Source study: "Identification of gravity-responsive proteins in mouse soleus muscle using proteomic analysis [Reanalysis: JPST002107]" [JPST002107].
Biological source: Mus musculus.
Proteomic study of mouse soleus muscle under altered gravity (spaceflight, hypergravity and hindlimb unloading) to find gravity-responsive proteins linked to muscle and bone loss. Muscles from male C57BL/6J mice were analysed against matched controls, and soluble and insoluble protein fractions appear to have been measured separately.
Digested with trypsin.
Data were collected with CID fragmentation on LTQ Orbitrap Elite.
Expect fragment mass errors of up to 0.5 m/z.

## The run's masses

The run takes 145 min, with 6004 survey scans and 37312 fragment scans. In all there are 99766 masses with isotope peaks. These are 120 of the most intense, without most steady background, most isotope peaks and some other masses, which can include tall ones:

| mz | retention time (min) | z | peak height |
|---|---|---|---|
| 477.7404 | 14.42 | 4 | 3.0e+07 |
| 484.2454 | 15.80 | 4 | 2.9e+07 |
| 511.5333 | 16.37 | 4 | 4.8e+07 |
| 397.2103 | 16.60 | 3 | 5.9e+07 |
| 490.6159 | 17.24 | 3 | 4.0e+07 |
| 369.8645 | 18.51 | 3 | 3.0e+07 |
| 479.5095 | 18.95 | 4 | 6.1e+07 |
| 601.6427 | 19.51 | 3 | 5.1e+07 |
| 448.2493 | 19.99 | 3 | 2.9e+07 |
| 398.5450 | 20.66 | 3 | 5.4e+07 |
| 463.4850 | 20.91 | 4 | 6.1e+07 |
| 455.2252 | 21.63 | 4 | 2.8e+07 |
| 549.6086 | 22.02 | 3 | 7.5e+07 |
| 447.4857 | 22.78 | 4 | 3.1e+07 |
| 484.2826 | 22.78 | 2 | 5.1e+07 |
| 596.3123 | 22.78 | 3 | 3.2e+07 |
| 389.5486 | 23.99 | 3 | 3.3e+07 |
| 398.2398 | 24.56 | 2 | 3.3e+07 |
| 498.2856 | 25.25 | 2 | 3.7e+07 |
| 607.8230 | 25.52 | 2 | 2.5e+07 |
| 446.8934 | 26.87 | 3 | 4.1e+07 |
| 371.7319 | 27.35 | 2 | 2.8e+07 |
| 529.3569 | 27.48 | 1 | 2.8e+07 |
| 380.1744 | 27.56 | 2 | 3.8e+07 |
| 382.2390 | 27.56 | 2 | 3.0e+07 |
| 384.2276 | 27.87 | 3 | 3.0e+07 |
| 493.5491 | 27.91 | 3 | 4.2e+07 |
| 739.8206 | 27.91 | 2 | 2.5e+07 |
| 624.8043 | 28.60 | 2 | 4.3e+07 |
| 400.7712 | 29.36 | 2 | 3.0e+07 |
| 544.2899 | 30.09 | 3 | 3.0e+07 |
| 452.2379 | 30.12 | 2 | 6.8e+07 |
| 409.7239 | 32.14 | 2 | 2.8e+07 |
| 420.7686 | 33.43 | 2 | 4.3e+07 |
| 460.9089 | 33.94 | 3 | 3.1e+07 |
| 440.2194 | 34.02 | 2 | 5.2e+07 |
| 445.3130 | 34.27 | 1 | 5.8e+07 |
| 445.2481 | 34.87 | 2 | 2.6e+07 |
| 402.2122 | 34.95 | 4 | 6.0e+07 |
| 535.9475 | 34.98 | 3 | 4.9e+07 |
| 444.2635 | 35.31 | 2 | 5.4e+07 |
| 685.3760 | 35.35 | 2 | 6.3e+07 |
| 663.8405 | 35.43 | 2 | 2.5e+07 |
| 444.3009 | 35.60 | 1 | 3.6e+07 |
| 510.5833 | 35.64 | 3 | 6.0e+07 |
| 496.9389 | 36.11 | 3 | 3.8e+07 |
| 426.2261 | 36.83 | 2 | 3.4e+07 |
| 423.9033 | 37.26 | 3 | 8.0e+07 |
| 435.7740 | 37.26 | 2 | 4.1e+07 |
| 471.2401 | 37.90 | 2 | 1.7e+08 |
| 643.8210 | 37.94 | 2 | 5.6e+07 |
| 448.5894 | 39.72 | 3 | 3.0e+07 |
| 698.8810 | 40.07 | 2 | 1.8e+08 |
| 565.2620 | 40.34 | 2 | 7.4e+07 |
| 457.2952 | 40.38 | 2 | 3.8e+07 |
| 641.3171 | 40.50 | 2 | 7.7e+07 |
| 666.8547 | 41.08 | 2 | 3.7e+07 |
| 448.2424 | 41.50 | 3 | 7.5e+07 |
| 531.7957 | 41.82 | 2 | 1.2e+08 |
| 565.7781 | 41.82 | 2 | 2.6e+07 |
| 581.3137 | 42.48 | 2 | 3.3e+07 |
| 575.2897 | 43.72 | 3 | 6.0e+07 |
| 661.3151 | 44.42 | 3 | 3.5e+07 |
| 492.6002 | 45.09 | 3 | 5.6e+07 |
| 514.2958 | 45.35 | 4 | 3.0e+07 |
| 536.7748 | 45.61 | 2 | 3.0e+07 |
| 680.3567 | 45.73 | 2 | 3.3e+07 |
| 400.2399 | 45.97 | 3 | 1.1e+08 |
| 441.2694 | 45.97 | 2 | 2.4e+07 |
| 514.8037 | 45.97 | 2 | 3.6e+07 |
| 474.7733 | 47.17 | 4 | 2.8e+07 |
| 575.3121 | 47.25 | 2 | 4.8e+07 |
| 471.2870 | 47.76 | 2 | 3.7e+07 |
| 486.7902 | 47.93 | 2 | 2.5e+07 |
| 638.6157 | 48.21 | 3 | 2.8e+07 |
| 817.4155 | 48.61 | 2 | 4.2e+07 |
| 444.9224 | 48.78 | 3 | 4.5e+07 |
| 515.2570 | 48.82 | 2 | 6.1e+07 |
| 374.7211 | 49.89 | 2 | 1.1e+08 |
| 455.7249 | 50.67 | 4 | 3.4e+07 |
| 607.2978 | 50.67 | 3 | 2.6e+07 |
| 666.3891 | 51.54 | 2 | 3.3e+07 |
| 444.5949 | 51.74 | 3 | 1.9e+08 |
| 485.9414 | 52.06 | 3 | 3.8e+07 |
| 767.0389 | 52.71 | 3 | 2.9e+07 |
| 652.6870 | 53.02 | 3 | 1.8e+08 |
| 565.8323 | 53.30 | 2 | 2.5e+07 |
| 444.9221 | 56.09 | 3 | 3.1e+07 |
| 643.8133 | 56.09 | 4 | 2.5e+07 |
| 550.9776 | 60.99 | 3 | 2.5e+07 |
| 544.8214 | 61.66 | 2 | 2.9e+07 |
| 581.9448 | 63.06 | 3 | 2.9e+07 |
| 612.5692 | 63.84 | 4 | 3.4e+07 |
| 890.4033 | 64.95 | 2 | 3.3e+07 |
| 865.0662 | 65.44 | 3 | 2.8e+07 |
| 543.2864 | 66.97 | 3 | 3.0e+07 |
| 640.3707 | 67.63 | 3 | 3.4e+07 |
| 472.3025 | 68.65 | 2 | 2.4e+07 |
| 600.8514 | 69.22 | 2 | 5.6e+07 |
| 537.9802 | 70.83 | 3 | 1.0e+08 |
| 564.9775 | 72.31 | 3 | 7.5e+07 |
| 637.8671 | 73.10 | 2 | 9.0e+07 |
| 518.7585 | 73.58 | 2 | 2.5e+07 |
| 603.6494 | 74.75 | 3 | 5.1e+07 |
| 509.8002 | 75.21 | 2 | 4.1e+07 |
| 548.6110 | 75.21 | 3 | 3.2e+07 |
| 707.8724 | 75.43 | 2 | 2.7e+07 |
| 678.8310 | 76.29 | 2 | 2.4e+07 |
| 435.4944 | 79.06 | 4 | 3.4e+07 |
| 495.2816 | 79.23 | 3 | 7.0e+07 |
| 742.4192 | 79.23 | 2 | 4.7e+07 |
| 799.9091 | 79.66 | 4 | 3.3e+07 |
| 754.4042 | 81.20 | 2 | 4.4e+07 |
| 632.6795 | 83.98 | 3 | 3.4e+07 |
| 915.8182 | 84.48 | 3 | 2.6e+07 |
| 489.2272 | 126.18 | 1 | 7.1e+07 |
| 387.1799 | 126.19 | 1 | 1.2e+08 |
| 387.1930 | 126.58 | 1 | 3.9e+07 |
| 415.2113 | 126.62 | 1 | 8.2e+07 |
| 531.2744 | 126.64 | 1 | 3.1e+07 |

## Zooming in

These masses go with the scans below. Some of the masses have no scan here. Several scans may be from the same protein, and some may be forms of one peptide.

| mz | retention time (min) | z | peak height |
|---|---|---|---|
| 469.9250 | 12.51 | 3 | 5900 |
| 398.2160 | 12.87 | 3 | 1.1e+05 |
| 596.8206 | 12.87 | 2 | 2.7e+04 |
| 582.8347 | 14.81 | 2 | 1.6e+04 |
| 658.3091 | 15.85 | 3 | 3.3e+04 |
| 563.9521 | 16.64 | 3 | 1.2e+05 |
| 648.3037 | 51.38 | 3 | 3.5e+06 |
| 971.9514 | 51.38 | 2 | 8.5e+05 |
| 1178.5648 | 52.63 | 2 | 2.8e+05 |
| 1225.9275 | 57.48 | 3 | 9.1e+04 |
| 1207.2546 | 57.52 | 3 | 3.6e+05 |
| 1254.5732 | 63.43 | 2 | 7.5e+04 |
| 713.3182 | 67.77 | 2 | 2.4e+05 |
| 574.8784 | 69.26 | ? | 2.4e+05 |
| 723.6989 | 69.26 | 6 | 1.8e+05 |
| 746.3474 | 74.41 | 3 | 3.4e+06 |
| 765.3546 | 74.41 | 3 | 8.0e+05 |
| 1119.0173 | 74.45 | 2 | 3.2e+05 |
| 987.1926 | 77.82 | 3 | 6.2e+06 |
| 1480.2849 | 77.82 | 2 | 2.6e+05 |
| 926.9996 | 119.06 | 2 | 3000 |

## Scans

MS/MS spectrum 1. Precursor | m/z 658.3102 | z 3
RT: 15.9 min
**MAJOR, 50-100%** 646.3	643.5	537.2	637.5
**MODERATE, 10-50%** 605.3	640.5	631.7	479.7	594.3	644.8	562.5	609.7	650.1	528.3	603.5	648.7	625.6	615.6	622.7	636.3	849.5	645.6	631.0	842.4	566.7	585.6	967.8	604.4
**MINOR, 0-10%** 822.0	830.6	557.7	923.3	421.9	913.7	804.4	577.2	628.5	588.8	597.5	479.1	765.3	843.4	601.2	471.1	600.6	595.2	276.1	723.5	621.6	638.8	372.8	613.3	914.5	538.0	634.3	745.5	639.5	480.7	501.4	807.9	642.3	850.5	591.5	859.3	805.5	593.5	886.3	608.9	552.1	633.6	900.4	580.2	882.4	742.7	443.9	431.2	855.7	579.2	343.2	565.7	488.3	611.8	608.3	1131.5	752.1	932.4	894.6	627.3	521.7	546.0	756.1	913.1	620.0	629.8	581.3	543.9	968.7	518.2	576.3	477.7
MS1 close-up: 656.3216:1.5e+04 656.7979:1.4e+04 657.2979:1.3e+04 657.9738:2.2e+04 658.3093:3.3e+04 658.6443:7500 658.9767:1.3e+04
Assignment: (+57.02)-RVEC(+57.02)SDQKAPPAGEDTR - 20%; alternatively RVEC(+57.02)SD(+57.02)QKAPPAGEDTR - 10%; alternatively RVE(+57.02)C(+57.02)SDQKAPPAGEDTR - 10%
Marked peaks (first sequence):
276.1  y2
421.9  y8(2+)
528.3  b14(3+)
557.7  b9-H2O(2+) or b9-NH3(2+)
566.7  b9(2+) or b15(3+)
577.2  y5
585.6  y11(2+)
745.5  y7
804.4  b6
805.5  b6 M+1
822.0  y15-H2O(2+)
842.4  y8
843.4  y8 M+1
849.5  b15(2+)
932.4  b7
1131.5  b9

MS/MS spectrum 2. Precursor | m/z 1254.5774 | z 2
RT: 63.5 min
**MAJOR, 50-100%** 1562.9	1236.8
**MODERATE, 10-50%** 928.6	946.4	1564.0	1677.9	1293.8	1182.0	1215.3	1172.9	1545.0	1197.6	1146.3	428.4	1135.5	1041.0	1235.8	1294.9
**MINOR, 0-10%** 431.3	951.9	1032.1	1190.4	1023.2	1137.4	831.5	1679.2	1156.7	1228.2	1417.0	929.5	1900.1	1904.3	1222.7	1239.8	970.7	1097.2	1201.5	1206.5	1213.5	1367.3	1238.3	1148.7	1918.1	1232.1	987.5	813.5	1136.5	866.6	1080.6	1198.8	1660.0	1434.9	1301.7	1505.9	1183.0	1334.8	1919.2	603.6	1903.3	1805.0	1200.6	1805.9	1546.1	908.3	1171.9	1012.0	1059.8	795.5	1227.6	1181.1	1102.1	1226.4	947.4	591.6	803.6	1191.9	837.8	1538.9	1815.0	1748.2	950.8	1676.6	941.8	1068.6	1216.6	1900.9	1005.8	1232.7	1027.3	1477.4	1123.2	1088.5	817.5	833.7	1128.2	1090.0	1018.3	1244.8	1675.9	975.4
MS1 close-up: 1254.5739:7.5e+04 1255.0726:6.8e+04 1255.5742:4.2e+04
Assignment: EWGYASHN(+0.98)GPDHWHELYPIAK - 99%
Marked peaks:
428.4  y4
813.5  b7-H2O
831.5  b7
833.7  y7
928.6  b8-H2O
946.4  b8
947.4  b8 M+1
951.9  y16(2+)
970.7  y8
975.4  a9
1032.1  b17-H2O(2+)
1041.0  b17(2+)
1068.6  y18(2+)
1146.3  b19(2+)
1156.7  y9
1190.4  y20(2+)
1197.6  b11-H2O
1293.8  y10
1294.9  y10 M+1
1505.9  y12
1562.9  y13
1564.0  y13 M+1
1677.9  y14
1815.0  y15
1900.9  b16-NH3

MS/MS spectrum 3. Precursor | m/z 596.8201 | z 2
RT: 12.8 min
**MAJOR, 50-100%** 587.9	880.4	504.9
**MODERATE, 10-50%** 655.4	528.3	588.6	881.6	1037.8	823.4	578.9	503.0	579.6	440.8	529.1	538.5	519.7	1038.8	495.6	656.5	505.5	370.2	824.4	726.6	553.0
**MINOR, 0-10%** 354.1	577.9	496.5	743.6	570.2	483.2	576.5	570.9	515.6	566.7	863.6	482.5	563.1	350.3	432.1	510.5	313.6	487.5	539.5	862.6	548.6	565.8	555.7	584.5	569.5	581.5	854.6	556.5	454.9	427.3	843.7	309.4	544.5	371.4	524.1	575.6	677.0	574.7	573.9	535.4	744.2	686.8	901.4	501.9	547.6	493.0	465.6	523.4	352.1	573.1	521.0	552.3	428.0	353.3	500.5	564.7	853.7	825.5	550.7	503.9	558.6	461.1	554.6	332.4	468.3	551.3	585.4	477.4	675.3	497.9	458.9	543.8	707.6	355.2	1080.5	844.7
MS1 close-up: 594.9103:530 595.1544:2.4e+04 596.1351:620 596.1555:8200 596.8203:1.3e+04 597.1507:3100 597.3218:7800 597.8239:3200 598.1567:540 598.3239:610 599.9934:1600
Assignment: ALKGPAPAHGHH - 99%
Marked peaks:
350.3  y3
370.2  b4
440.8  y9(2+)
504.9  y10(2+)
538.5  b6
539.5  b6 M+1
587.9  parent-H2O(2+)
655.4  y6
656.5  y6 M+1
726.6  y7
823.4  y8
824.4  y8 M+1
843.7  b9
844.7  b9 M+1
880.4  y9
881.6  y9 M+1
1037.8  b11
1038.8  b11 M+1

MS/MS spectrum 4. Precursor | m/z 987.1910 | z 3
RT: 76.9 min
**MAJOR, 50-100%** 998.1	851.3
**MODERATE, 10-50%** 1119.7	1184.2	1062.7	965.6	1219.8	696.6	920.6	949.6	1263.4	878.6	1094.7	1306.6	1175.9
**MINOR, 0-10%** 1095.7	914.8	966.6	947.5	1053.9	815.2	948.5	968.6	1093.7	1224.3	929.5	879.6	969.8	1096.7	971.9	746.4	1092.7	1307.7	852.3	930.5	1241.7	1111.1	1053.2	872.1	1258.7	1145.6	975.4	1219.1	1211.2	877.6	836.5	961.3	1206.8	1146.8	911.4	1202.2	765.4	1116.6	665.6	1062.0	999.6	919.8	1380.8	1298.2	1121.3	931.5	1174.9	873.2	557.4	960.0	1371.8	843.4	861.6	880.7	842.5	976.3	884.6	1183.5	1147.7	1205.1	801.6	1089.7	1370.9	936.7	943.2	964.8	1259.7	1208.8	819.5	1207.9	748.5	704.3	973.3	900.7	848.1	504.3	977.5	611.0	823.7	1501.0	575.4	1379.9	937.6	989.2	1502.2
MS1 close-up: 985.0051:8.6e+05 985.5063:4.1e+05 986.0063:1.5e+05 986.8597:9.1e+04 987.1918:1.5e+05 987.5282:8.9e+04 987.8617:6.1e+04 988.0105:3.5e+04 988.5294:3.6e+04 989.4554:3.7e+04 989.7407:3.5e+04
Assignment: SLFSSAENEPPVPLVGN(+0.98)WRPPQPVKGR - 50%; alternatively SLFSSAENEPPVPLVGNWRPPQ(+0.98)PVKGR - 40%
Marked peaks (first sequence):
836.5  b8
851.3  y15(2+)
878.6  y8
879.6  y8 M+1
914.8  y25-H2O(3+)
920.6  y25(3+)
949.6  y17(2+)
965.6  b9
966.6  b9 M+1
998.1  y18(2+)
1062.7  b10 or y19(2+)
1119.7  y20(2+)
1184.2  y21(2+)
1219.8  y22(2+)
1258.7  b12
1259.7  b12 M+1
1263.4  y23(2+)
1306.6  y24(2+)

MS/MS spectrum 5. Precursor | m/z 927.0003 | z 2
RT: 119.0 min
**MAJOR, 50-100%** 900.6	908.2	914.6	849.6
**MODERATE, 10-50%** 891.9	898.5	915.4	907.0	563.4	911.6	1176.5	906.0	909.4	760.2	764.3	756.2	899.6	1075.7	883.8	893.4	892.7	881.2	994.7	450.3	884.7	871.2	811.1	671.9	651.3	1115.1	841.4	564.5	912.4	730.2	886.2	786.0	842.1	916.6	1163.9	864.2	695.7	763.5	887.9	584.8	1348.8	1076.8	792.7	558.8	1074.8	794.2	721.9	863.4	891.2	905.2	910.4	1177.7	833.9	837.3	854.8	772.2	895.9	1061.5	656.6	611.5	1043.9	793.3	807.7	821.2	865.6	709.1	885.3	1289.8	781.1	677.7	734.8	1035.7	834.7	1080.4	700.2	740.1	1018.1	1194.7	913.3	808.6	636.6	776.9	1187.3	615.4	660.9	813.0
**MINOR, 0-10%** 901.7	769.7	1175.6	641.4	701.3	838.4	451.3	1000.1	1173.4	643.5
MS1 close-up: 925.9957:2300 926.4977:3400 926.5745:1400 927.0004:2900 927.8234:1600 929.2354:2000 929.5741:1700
Assignment: no confident match

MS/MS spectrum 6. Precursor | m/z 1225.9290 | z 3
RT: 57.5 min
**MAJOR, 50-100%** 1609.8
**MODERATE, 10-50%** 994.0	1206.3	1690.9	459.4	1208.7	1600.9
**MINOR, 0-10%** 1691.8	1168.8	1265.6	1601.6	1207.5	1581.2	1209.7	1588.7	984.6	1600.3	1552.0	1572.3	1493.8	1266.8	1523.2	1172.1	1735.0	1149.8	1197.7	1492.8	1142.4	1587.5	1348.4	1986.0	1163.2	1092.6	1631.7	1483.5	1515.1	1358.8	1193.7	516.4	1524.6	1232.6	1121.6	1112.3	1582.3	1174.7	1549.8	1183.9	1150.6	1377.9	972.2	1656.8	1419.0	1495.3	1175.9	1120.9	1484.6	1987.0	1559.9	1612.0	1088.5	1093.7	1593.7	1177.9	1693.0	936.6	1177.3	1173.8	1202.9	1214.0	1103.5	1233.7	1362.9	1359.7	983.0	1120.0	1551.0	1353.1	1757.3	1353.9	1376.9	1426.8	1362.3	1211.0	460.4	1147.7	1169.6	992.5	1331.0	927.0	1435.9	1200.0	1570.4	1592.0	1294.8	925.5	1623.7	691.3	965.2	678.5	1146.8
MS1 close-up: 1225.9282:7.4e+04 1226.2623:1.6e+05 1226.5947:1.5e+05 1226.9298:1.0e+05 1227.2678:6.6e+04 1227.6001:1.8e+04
Assignment: GDNQSPIELH(+57.02)TKDIKHDPSLQPWSASYDPGSAK - 15%; alternatively GDNQSPIELHTK(+57.02)DIKHDPSLQPWSASYDPGSAK - 5%; alternatively (+57.02)-GDNQSPIELHTKDIKHDPSLQPWSASYDPGSAK - 5%; alternatively GDNQSPIE(+57.02)LHTKDIKHDPSLQPWSASYDPGSAK - 5%
Marked peaks (first sequence):
459.4  y5
460.4  y5 M+1
972.2  y18(2+)
984.6  b17-H2O(2+)
994.0  b17(2+)
1092.6  y20(2+)
1142.4  b20(2+)
1168.8  y31(3+) or y11
1206.3  b21(2+)
1232.6  b11-NH3
1233.7  b11-NH3 M+1
1265.6  y12
1266.8  y12 M+1
1377.9  b12
1492.8  b13
1552.0  b27(2+)
1593.7  y15
1631.7  y29(2+)
1690.9  y16
1691.8  y16 M+1
1986.0  b17
1987.0  b17 M+1

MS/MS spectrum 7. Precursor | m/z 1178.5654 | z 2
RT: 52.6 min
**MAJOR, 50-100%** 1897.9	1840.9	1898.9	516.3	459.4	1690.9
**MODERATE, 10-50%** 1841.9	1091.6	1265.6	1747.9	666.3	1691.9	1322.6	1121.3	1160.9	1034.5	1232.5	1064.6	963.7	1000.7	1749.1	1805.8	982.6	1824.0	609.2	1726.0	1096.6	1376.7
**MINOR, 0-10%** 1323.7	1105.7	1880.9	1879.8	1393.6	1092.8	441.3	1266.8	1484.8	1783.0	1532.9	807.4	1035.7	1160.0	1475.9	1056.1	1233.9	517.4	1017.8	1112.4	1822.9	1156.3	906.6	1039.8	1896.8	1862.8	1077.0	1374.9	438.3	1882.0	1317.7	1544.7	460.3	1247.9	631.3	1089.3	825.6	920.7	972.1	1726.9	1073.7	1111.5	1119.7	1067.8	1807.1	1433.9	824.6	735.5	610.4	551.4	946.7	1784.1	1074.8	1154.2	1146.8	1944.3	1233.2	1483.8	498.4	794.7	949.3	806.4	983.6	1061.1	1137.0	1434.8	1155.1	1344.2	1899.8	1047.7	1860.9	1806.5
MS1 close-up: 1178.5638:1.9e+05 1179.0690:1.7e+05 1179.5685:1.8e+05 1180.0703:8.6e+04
Assignment: DIKH(+57.02)DPSLQPWSASYDPGSAK - 35%; alternatively DIK(+57.02)HDPSLQPWSASYDPGSAK - 30%; alternatively (+57.02)-DIKHDPSLQPWSASYDPGSAK - 5%
Marked peaks (first sequence):
441.3  y5-H2O
459.4  y5
460.3  y5 M+1
551.4  b4
666.3  b5
735.5  a6
806.4  y8-H2O
807.4  y8-NH3
963.7  b8
982.6  y10
983.6  y10 M+1
1000.7  y18(2+)
1064.6  y19(2+)
1073.7  b9-H2O
1074.8  b9-H2O M+1
1091.6  b9
1096.6  b20-H2O(2+)
1105.7  b20(2+)
1121.3  y20(2+)
1265.6  y12
1266.8  y12 M+1
1376.7  y13-NH3
1393.6  y13
1532.9  b13
1690.9  y16
1691.9  y16 M+1
1783.0  b15
1784.1  b15 M+1
1805.8  y17
1879.8  b16-H2O
1897.9  b16
1898.9  b16 M+1

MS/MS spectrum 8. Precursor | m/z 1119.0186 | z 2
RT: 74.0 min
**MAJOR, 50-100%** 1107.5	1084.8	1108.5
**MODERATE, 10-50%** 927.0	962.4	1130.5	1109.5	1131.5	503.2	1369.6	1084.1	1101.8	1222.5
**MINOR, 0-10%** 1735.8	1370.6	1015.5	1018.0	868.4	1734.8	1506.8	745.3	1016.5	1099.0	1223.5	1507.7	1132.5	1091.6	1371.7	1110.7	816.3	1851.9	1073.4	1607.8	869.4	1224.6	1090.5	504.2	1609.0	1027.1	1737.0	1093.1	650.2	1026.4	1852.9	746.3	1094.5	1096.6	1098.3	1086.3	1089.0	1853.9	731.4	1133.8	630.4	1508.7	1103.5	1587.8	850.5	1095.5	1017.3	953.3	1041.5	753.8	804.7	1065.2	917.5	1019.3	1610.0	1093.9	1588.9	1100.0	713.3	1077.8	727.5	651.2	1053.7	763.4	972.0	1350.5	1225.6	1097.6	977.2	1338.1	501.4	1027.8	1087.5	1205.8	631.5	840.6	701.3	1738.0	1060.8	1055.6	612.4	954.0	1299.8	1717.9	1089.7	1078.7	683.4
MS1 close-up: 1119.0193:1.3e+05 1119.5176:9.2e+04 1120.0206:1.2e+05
Assignment: GKEAPFTHFDPSC(+57.02)LFPAC(+57.02)R - 99%
Marked peaks:
503.2  y4
504.2  y4 M+1
612.4  b6-H2O
630.4  b6
631.5  b6 M+1
650.2  y5
651.2  y5 M+1
731.4  b7
745.3  y6-H2O or y12-H2O(2+)
753.8  y12(2+)
763.4  y6
850.5  b8-H2O
868.4  b8
869.4  b8 M+1
1015.5  b9
1107.5  y9
1108.5  y9 M+1
1130.5  b10
1131.5  b10 M+1
1222.5  y10
1223.5  y10 M+1
1369.6  y11
1370.6  y11 M+1
1506.8  y12
1507.7  y12 M+1
1587.8  b14
1588.9  b14 M+1
1607.8  y13
1609.0  y13 M+1
1734.8  b15
1735.8  b15 M+1
1851.9  y15
1852.9  y15 M+1

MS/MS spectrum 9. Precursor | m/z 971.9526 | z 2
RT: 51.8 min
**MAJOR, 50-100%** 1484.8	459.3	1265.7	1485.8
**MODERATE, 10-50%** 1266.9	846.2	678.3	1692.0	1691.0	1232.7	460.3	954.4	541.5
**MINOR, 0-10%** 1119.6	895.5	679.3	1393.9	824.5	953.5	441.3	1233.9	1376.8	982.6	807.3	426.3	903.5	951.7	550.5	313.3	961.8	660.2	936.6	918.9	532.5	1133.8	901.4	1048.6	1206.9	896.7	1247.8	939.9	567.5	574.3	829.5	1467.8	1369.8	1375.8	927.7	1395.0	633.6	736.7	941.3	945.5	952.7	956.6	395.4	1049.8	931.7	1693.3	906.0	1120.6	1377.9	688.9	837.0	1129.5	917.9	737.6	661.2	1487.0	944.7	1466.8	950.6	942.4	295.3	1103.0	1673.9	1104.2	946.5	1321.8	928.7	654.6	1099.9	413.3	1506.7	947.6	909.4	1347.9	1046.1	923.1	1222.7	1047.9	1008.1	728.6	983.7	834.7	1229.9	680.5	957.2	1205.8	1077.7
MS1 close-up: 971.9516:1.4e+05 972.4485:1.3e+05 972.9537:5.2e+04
Assignment: HDPSLQPWSASYDPGSAK - 99%
Marked peaks:
441.3  y5-H2O
459.3  y5
460.3  y5 M+1
532.5  b5-H2O
550.5  b5
574.3  y6
633.6  y12(2+)
678.3  b6
679.3  b6 M+1
824.5  y8
846.2  y16(2+)
895.5  y9
944.7  b8-NH3
961.8  b8
982.6  y10
983.7  y10 M+1
1048.6  b9
1119.6  b10
1120.6  b10 M+1
1247.8  y12-H2O
1265.7  y12
1266.9  y12 M+1
1369.8  b12
1375.8  y13-H2O
1376.8  y13-NH3
1377.9  y13-NH3 M+1
1393.9  y13
1395.0  y13 M+1
1466.8  b13-H2O
1467.8  b13-NH3
1484.8  b13
1485.8  b13 M+1
1673.9  y16-NH3
1691.0  y16
1692.0  y16 M+1

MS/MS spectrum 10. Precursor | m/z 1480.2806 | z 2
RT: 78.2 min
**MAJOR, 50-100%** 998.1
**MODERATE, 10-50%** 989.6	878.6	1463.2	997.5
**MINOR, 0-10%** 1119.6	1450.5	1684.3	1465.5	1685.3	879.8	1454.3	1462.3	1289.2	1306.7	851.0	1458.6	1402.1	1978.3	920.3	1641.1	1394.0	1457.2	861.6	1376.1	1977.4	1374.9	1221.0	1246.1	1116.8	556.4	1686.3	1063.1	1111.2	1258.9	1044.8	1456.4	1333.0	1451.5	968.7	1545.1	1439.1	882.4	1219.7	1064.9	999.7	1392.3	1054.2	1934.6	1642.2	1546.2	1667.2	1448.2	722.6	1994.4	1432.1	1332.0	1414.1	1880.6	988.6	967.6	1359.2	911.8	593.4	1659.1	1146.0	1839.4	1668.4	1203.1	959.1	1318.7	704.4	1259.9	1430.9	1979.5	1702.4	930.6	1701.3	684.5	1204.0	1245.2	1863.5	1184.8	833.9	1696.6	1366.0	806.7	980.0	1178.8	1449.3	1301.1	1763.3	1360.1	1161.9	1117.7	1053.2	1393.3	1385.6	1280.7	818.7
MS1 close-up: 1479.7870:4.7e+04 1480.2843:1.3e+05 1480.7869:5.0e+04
Assignment: SLFSSAENEPPVPLVGN(+0.98)WRPPQPVKGR - 65%; alternatively SLFSSAEN(+0.98)EPPVPLVGNWRPPQPVKGR - 15%; alternatively SLFSSAENEPPVPLVGNWRPPQ(+0.98)PVKGR - 5%
Marked peaks (first sequence):
556.4  y5
861.6  y8-NH3
878.6  y8
879.8  y8 M+1
998.1  y18(2+)
1119.6  y20(2+)
1306.7  y24(2+)
1450.5  b14-H2O
1451.5  b14-H2O M+1

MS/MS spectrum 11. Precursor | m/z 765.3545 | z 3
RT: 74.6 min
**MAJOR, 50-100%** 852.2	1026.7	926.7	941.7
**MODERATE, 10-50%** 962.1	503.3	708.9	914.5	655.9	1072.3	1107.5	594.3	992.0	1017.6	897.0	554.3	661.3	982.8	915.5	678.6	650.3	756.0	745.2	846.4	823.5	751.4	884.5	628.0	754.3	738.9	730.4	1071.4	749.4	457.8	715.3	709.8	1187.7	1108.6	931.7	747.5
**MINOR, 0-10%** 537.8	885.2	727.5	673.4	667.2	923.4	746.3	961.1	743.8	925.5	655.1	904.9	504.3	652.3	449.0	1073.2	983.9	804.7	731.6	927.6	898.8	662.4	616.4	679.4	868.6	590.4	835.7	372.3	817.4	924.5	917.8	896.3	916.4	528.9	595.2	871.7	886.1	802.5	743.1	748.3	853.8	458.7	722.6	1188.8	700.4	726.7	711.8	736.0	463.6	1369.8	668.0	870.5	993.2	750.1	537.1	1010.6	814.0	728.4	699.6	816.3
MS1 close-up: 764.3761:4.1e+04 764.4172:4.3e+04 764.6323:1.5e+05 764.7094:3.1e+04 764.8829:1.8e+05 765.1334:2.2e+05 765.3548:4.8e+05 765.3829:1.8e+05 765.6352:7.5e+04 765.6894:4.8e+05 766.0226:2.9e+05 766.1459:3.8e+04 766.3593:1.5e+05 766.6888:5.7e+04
Assignment: GK(+57.02)EAPFTHFDPSC(+57.02)LFPAC(+57.02)R - 40%; alternatively (+57.02)-GKEAPFTHFDPSC(+57.02)LFPAC(+57.02)R - 30%
Marked peaks (first sequence):
372.3  b3
503.3  y4
504.3  y4 M+1
554.3  y9(2+)
594.3  b10(2+)
650.3  y5
754.3  y12(2+)
923.4  y7
924.5  y7 M+1
925.5  b8
926.7  y15(2+)
962.1  y16(2+)
1010.6  y8
1017.6  y17-H2O(2+)
1026.7  y17(2+)
1107.5  y9
1108.6  y9 M+1
1187.7  b10
1188.8  b10 M+1
1369.8  y11

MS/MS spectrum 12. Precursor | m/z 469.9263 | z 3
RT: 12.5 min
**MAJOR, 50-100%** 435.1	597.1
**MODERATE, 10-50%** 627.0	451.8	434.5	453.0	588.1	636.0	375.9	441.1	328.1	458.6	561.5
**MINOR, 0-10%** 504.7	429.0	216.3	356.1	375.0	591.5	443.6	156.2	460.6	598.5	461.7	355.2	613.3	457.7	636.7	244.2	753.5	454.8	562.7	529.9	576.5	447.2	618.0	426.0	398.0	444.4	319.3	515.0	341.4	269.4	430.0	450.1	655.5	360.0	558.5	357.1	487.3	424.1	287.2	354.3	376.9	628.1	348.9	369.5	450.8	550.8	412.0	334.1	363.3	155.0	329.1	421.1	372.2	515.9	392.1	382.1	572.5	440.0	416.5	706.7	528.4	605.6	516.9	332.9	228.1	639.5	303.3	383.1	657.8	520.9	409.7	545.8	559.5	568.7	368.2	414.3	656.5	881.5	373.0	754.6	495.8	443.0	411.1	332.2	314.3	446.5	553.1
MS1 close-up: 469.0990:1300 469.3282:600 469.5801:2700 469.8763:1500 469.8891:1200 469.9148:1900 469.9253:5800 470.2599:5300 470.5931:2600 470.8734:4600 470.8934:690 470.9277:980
Assignment: SKALKGPAPAHGHH - 99%
Marked peaks:
156.2  y1
216.3  b2
287.2  b3
328.1  y6(2+)
441.1  y9(2+) or y13(3+)
487.3  y4
504.7  y10(2+)
528.4  b5
561.5  y11(2+)
597.1  y12(2+)
627.0  b13(2+)
753.5  b8
754.6  b8 M+1

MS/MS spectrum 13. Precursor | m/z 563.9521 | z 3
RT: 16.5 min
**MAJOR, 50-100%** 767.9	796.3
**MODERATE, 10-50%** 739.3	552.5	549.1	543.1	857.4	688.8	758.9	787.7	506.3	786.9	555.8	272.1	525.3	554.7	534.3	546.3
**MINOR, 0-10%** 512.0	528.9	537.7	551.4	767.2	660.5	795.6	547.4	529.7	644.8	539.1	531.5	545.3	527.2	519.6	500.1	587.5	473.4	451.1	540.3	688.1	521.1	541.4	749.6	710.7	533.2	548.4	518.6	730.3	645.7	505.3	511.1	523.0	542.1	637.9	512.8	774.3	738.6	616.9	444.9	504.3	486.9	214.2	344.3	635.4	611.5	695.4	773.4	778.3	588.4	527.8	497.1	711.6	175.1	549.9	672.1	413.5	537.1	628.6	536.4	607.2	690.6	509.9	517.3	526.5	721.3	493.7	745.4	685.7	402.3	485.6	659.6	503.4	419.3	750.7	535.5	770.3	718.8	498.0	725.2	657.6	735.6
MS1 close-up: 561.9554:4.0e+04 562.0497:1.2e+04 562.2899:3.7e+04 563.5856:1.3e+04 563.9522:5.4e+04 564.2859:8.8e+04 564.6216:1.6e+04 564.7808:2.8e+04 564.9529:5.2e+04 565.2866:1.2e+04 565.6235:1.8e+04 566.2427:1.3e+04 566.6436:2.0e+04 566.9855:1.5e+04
Assignment: unidentified

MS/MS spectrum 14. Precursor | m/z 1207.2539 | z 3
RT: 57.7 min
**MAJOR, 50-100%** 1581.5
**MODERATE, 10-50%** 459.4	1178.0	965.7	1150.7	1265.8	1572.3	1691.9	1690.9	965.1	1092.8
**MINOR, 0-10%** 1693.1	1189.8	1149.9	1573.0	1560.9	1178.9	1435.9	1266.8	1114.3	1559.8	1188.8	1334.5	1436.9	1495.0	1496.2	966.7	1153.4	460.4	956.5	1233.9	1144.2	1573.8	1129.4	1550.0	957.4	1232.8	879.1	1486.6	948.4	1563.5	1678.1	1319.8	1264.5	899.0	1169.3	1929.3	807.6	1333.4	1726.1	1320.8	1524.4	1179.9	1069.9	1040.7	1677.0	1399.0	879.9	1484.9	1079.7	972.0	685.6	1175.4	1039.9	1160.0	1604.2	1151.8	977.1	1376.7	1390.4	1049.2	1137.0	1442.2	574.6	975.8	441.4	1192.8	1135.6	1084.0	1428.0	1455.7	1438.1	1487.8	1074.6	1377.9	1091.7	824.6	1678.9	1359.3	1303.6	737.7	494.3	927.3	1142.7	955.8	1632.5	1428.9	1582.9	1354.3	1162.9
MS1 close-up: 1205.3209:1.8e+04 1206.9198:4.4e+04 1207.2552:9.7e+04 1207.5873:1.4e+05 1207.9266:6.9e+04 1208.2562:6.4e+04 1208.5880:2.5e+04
Assignment: GDNQSPIELHTKDIKHDPSLQ(+0.98)PWSASYDPGSAK - 20%; alternatively GDN(+0.98)QSPIELHTKDIKHDPSLQPWSASYDPGSAK - 15%; alternatively GDNQ(+0.98)SPIELHTKDIKHDPSLQPWSASYDPGSAK - 10%
Marked peaks (first sequence):
459.4  y5
460.4  y5 M+1
965.1  b17(2+)
1092.8  y20(2+)
1150.7  y21(2+) or y11-H2O
1169.3  b21-H2O(2+)
1178.0  b21(2+)
1265.8  y12
1266.8  y12 M+1
1319.8  b23(2+)
1399.0  b25(2+)
1435.9  b13
1436.9  b13 M+1
1559.8  y28(2+)
1572.3  b28-H2O(2+)
1581.5  b28(2+)
1677.0  b15

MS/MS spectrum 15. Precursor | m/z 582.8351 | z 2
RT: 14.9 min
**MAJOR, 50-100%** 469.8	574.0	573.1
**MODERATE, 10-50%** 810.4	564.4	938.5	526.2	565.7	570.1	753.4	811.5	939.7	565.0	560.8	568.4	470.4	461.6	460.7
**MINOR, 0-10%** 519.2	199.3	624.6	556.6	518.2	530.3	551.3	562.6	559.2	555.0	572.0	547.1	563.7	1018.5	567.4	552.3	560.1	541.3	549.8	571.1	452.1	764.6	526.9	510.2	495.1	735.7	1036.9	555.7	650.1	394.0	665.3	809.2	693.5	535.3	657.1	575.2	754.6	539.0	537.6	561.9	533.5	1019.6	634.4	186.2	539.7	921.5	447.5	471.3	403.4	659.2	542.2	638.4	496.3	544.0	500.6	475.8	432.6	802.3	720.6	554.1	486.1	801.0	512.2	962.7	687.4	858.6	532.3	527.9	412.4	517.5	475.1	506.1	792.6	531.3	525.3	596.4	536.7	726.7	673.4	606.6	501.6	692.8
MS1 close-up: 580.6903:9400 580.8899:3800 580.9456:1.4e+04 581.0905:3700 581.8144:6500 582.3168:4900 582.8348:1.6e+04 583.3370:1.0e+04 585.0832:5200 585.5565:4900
Assignment: LIKGEK(+57.02)YEK - 45%; alternatively LIKGEKYE(+57.02)K - 25%
Marked peaks (first sequence):
199.3  a2
412.4  b4
469.8  y7(2+)
526.2  y8(2+)
541.3  b5
574.0  parent-H2O(2+)
624.6  y4
753.4  y5
810.4  y6
811.5  y6 M+1
938.5  y7
939.7  y7 M+1
1018.5  b8
1019.6  b8 M+1

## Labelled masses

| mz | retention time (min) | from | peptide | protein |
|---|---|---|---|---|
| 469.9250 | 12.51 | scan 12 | SKALKGPAPAHGHH | Atp5mj |
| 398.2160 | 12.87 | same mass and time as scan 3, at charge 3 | ALKGPAPAHGHH | Atp5mj |
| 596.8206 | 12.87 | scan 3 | ALKGPAPAHGHH | Atp5mj |
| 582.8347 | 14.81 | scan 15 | LIKGEK(+57.02)YEK (only a guess) | Oxct1, if the peptide is right |
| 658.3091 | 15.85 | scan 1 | (+57.02)-RVEC(+57.02)SDQKAPPAGEDTR (only a guess) | Trim72, if the peptide is right |
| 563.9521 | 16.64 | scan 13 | no label | - |
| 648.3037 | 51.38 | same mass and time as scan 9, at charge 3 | HDPSLQPWSASYDPGSAK | Ca3 |
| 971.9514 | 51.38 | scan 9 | HDPSLQPWSASYDPGSAK | Ca3 |
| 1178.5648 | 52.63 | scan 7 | DIKH(+57.02)DPSLQPWSASYDPGSAK (only a guess) | Ca3, if the peptide is right |
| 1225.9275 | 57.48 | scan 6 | GDNQSPIELH(+57.02)TKDIKHDPSLQPWSASYDPGSAK (only a guess) | Ca3, if the peptide is right |
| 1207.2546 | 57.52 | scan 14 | GDNQSPIELHTKDIKHDPSLQ(+0.98)PWSASYDPGSAK (only a guess) | Ca3, if the peptide is right |
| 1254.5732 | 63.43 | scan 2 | EWGYASHN(+0.98)GPDHWHELYPIAK | Ca3 |
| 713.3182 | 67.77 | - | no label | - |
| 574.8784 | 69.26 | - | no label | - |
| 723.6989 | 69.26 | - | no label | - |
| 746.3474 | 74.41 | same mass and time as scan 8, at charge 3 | GKEAPFTHFDPSC(+57.02)LFPAC(+57.02)R | Ca3 |
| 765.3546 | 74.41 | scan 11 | GK(+57.02)EAPFTHFDPSC(+57.02)LFPAC(+57.02)R (only a guess) | Ca3, if the peptide is right |
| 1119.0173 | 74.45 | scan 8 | GKEAPFTHFDPSC(+57.02)LFPAC(+57.02)R | Ca3 |
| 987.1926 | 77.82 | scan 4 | SLFSSAENEPPVPLVGN(+0.98)WRPPQPVKGR (site uncertain) | Ca3 |
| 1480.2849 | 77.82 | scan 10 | SLFSSAENEPPVPLVGN(+0.98)WRPPQPVKGR (site uncertain) | Ca3 |
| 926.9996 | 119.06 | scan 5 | no label | - |

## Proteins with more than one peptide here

- Scans 2, 4, 8, 9 and 10: 4 peptides of Carbonic anhydrase 3 (Ca3, P16015). These scans cover residues 4-24, 40-57, 170-188 and 227-253 of its 260 residues. Scans 6, 7, 11 and 14 may belong here too.
- Scans 3 and 12: 2 peptides of ATP synthase F(0) complex subunit j, mitochondrial (Atp5mj, P56379). These scans cover residues 45-58 of its 58 residues.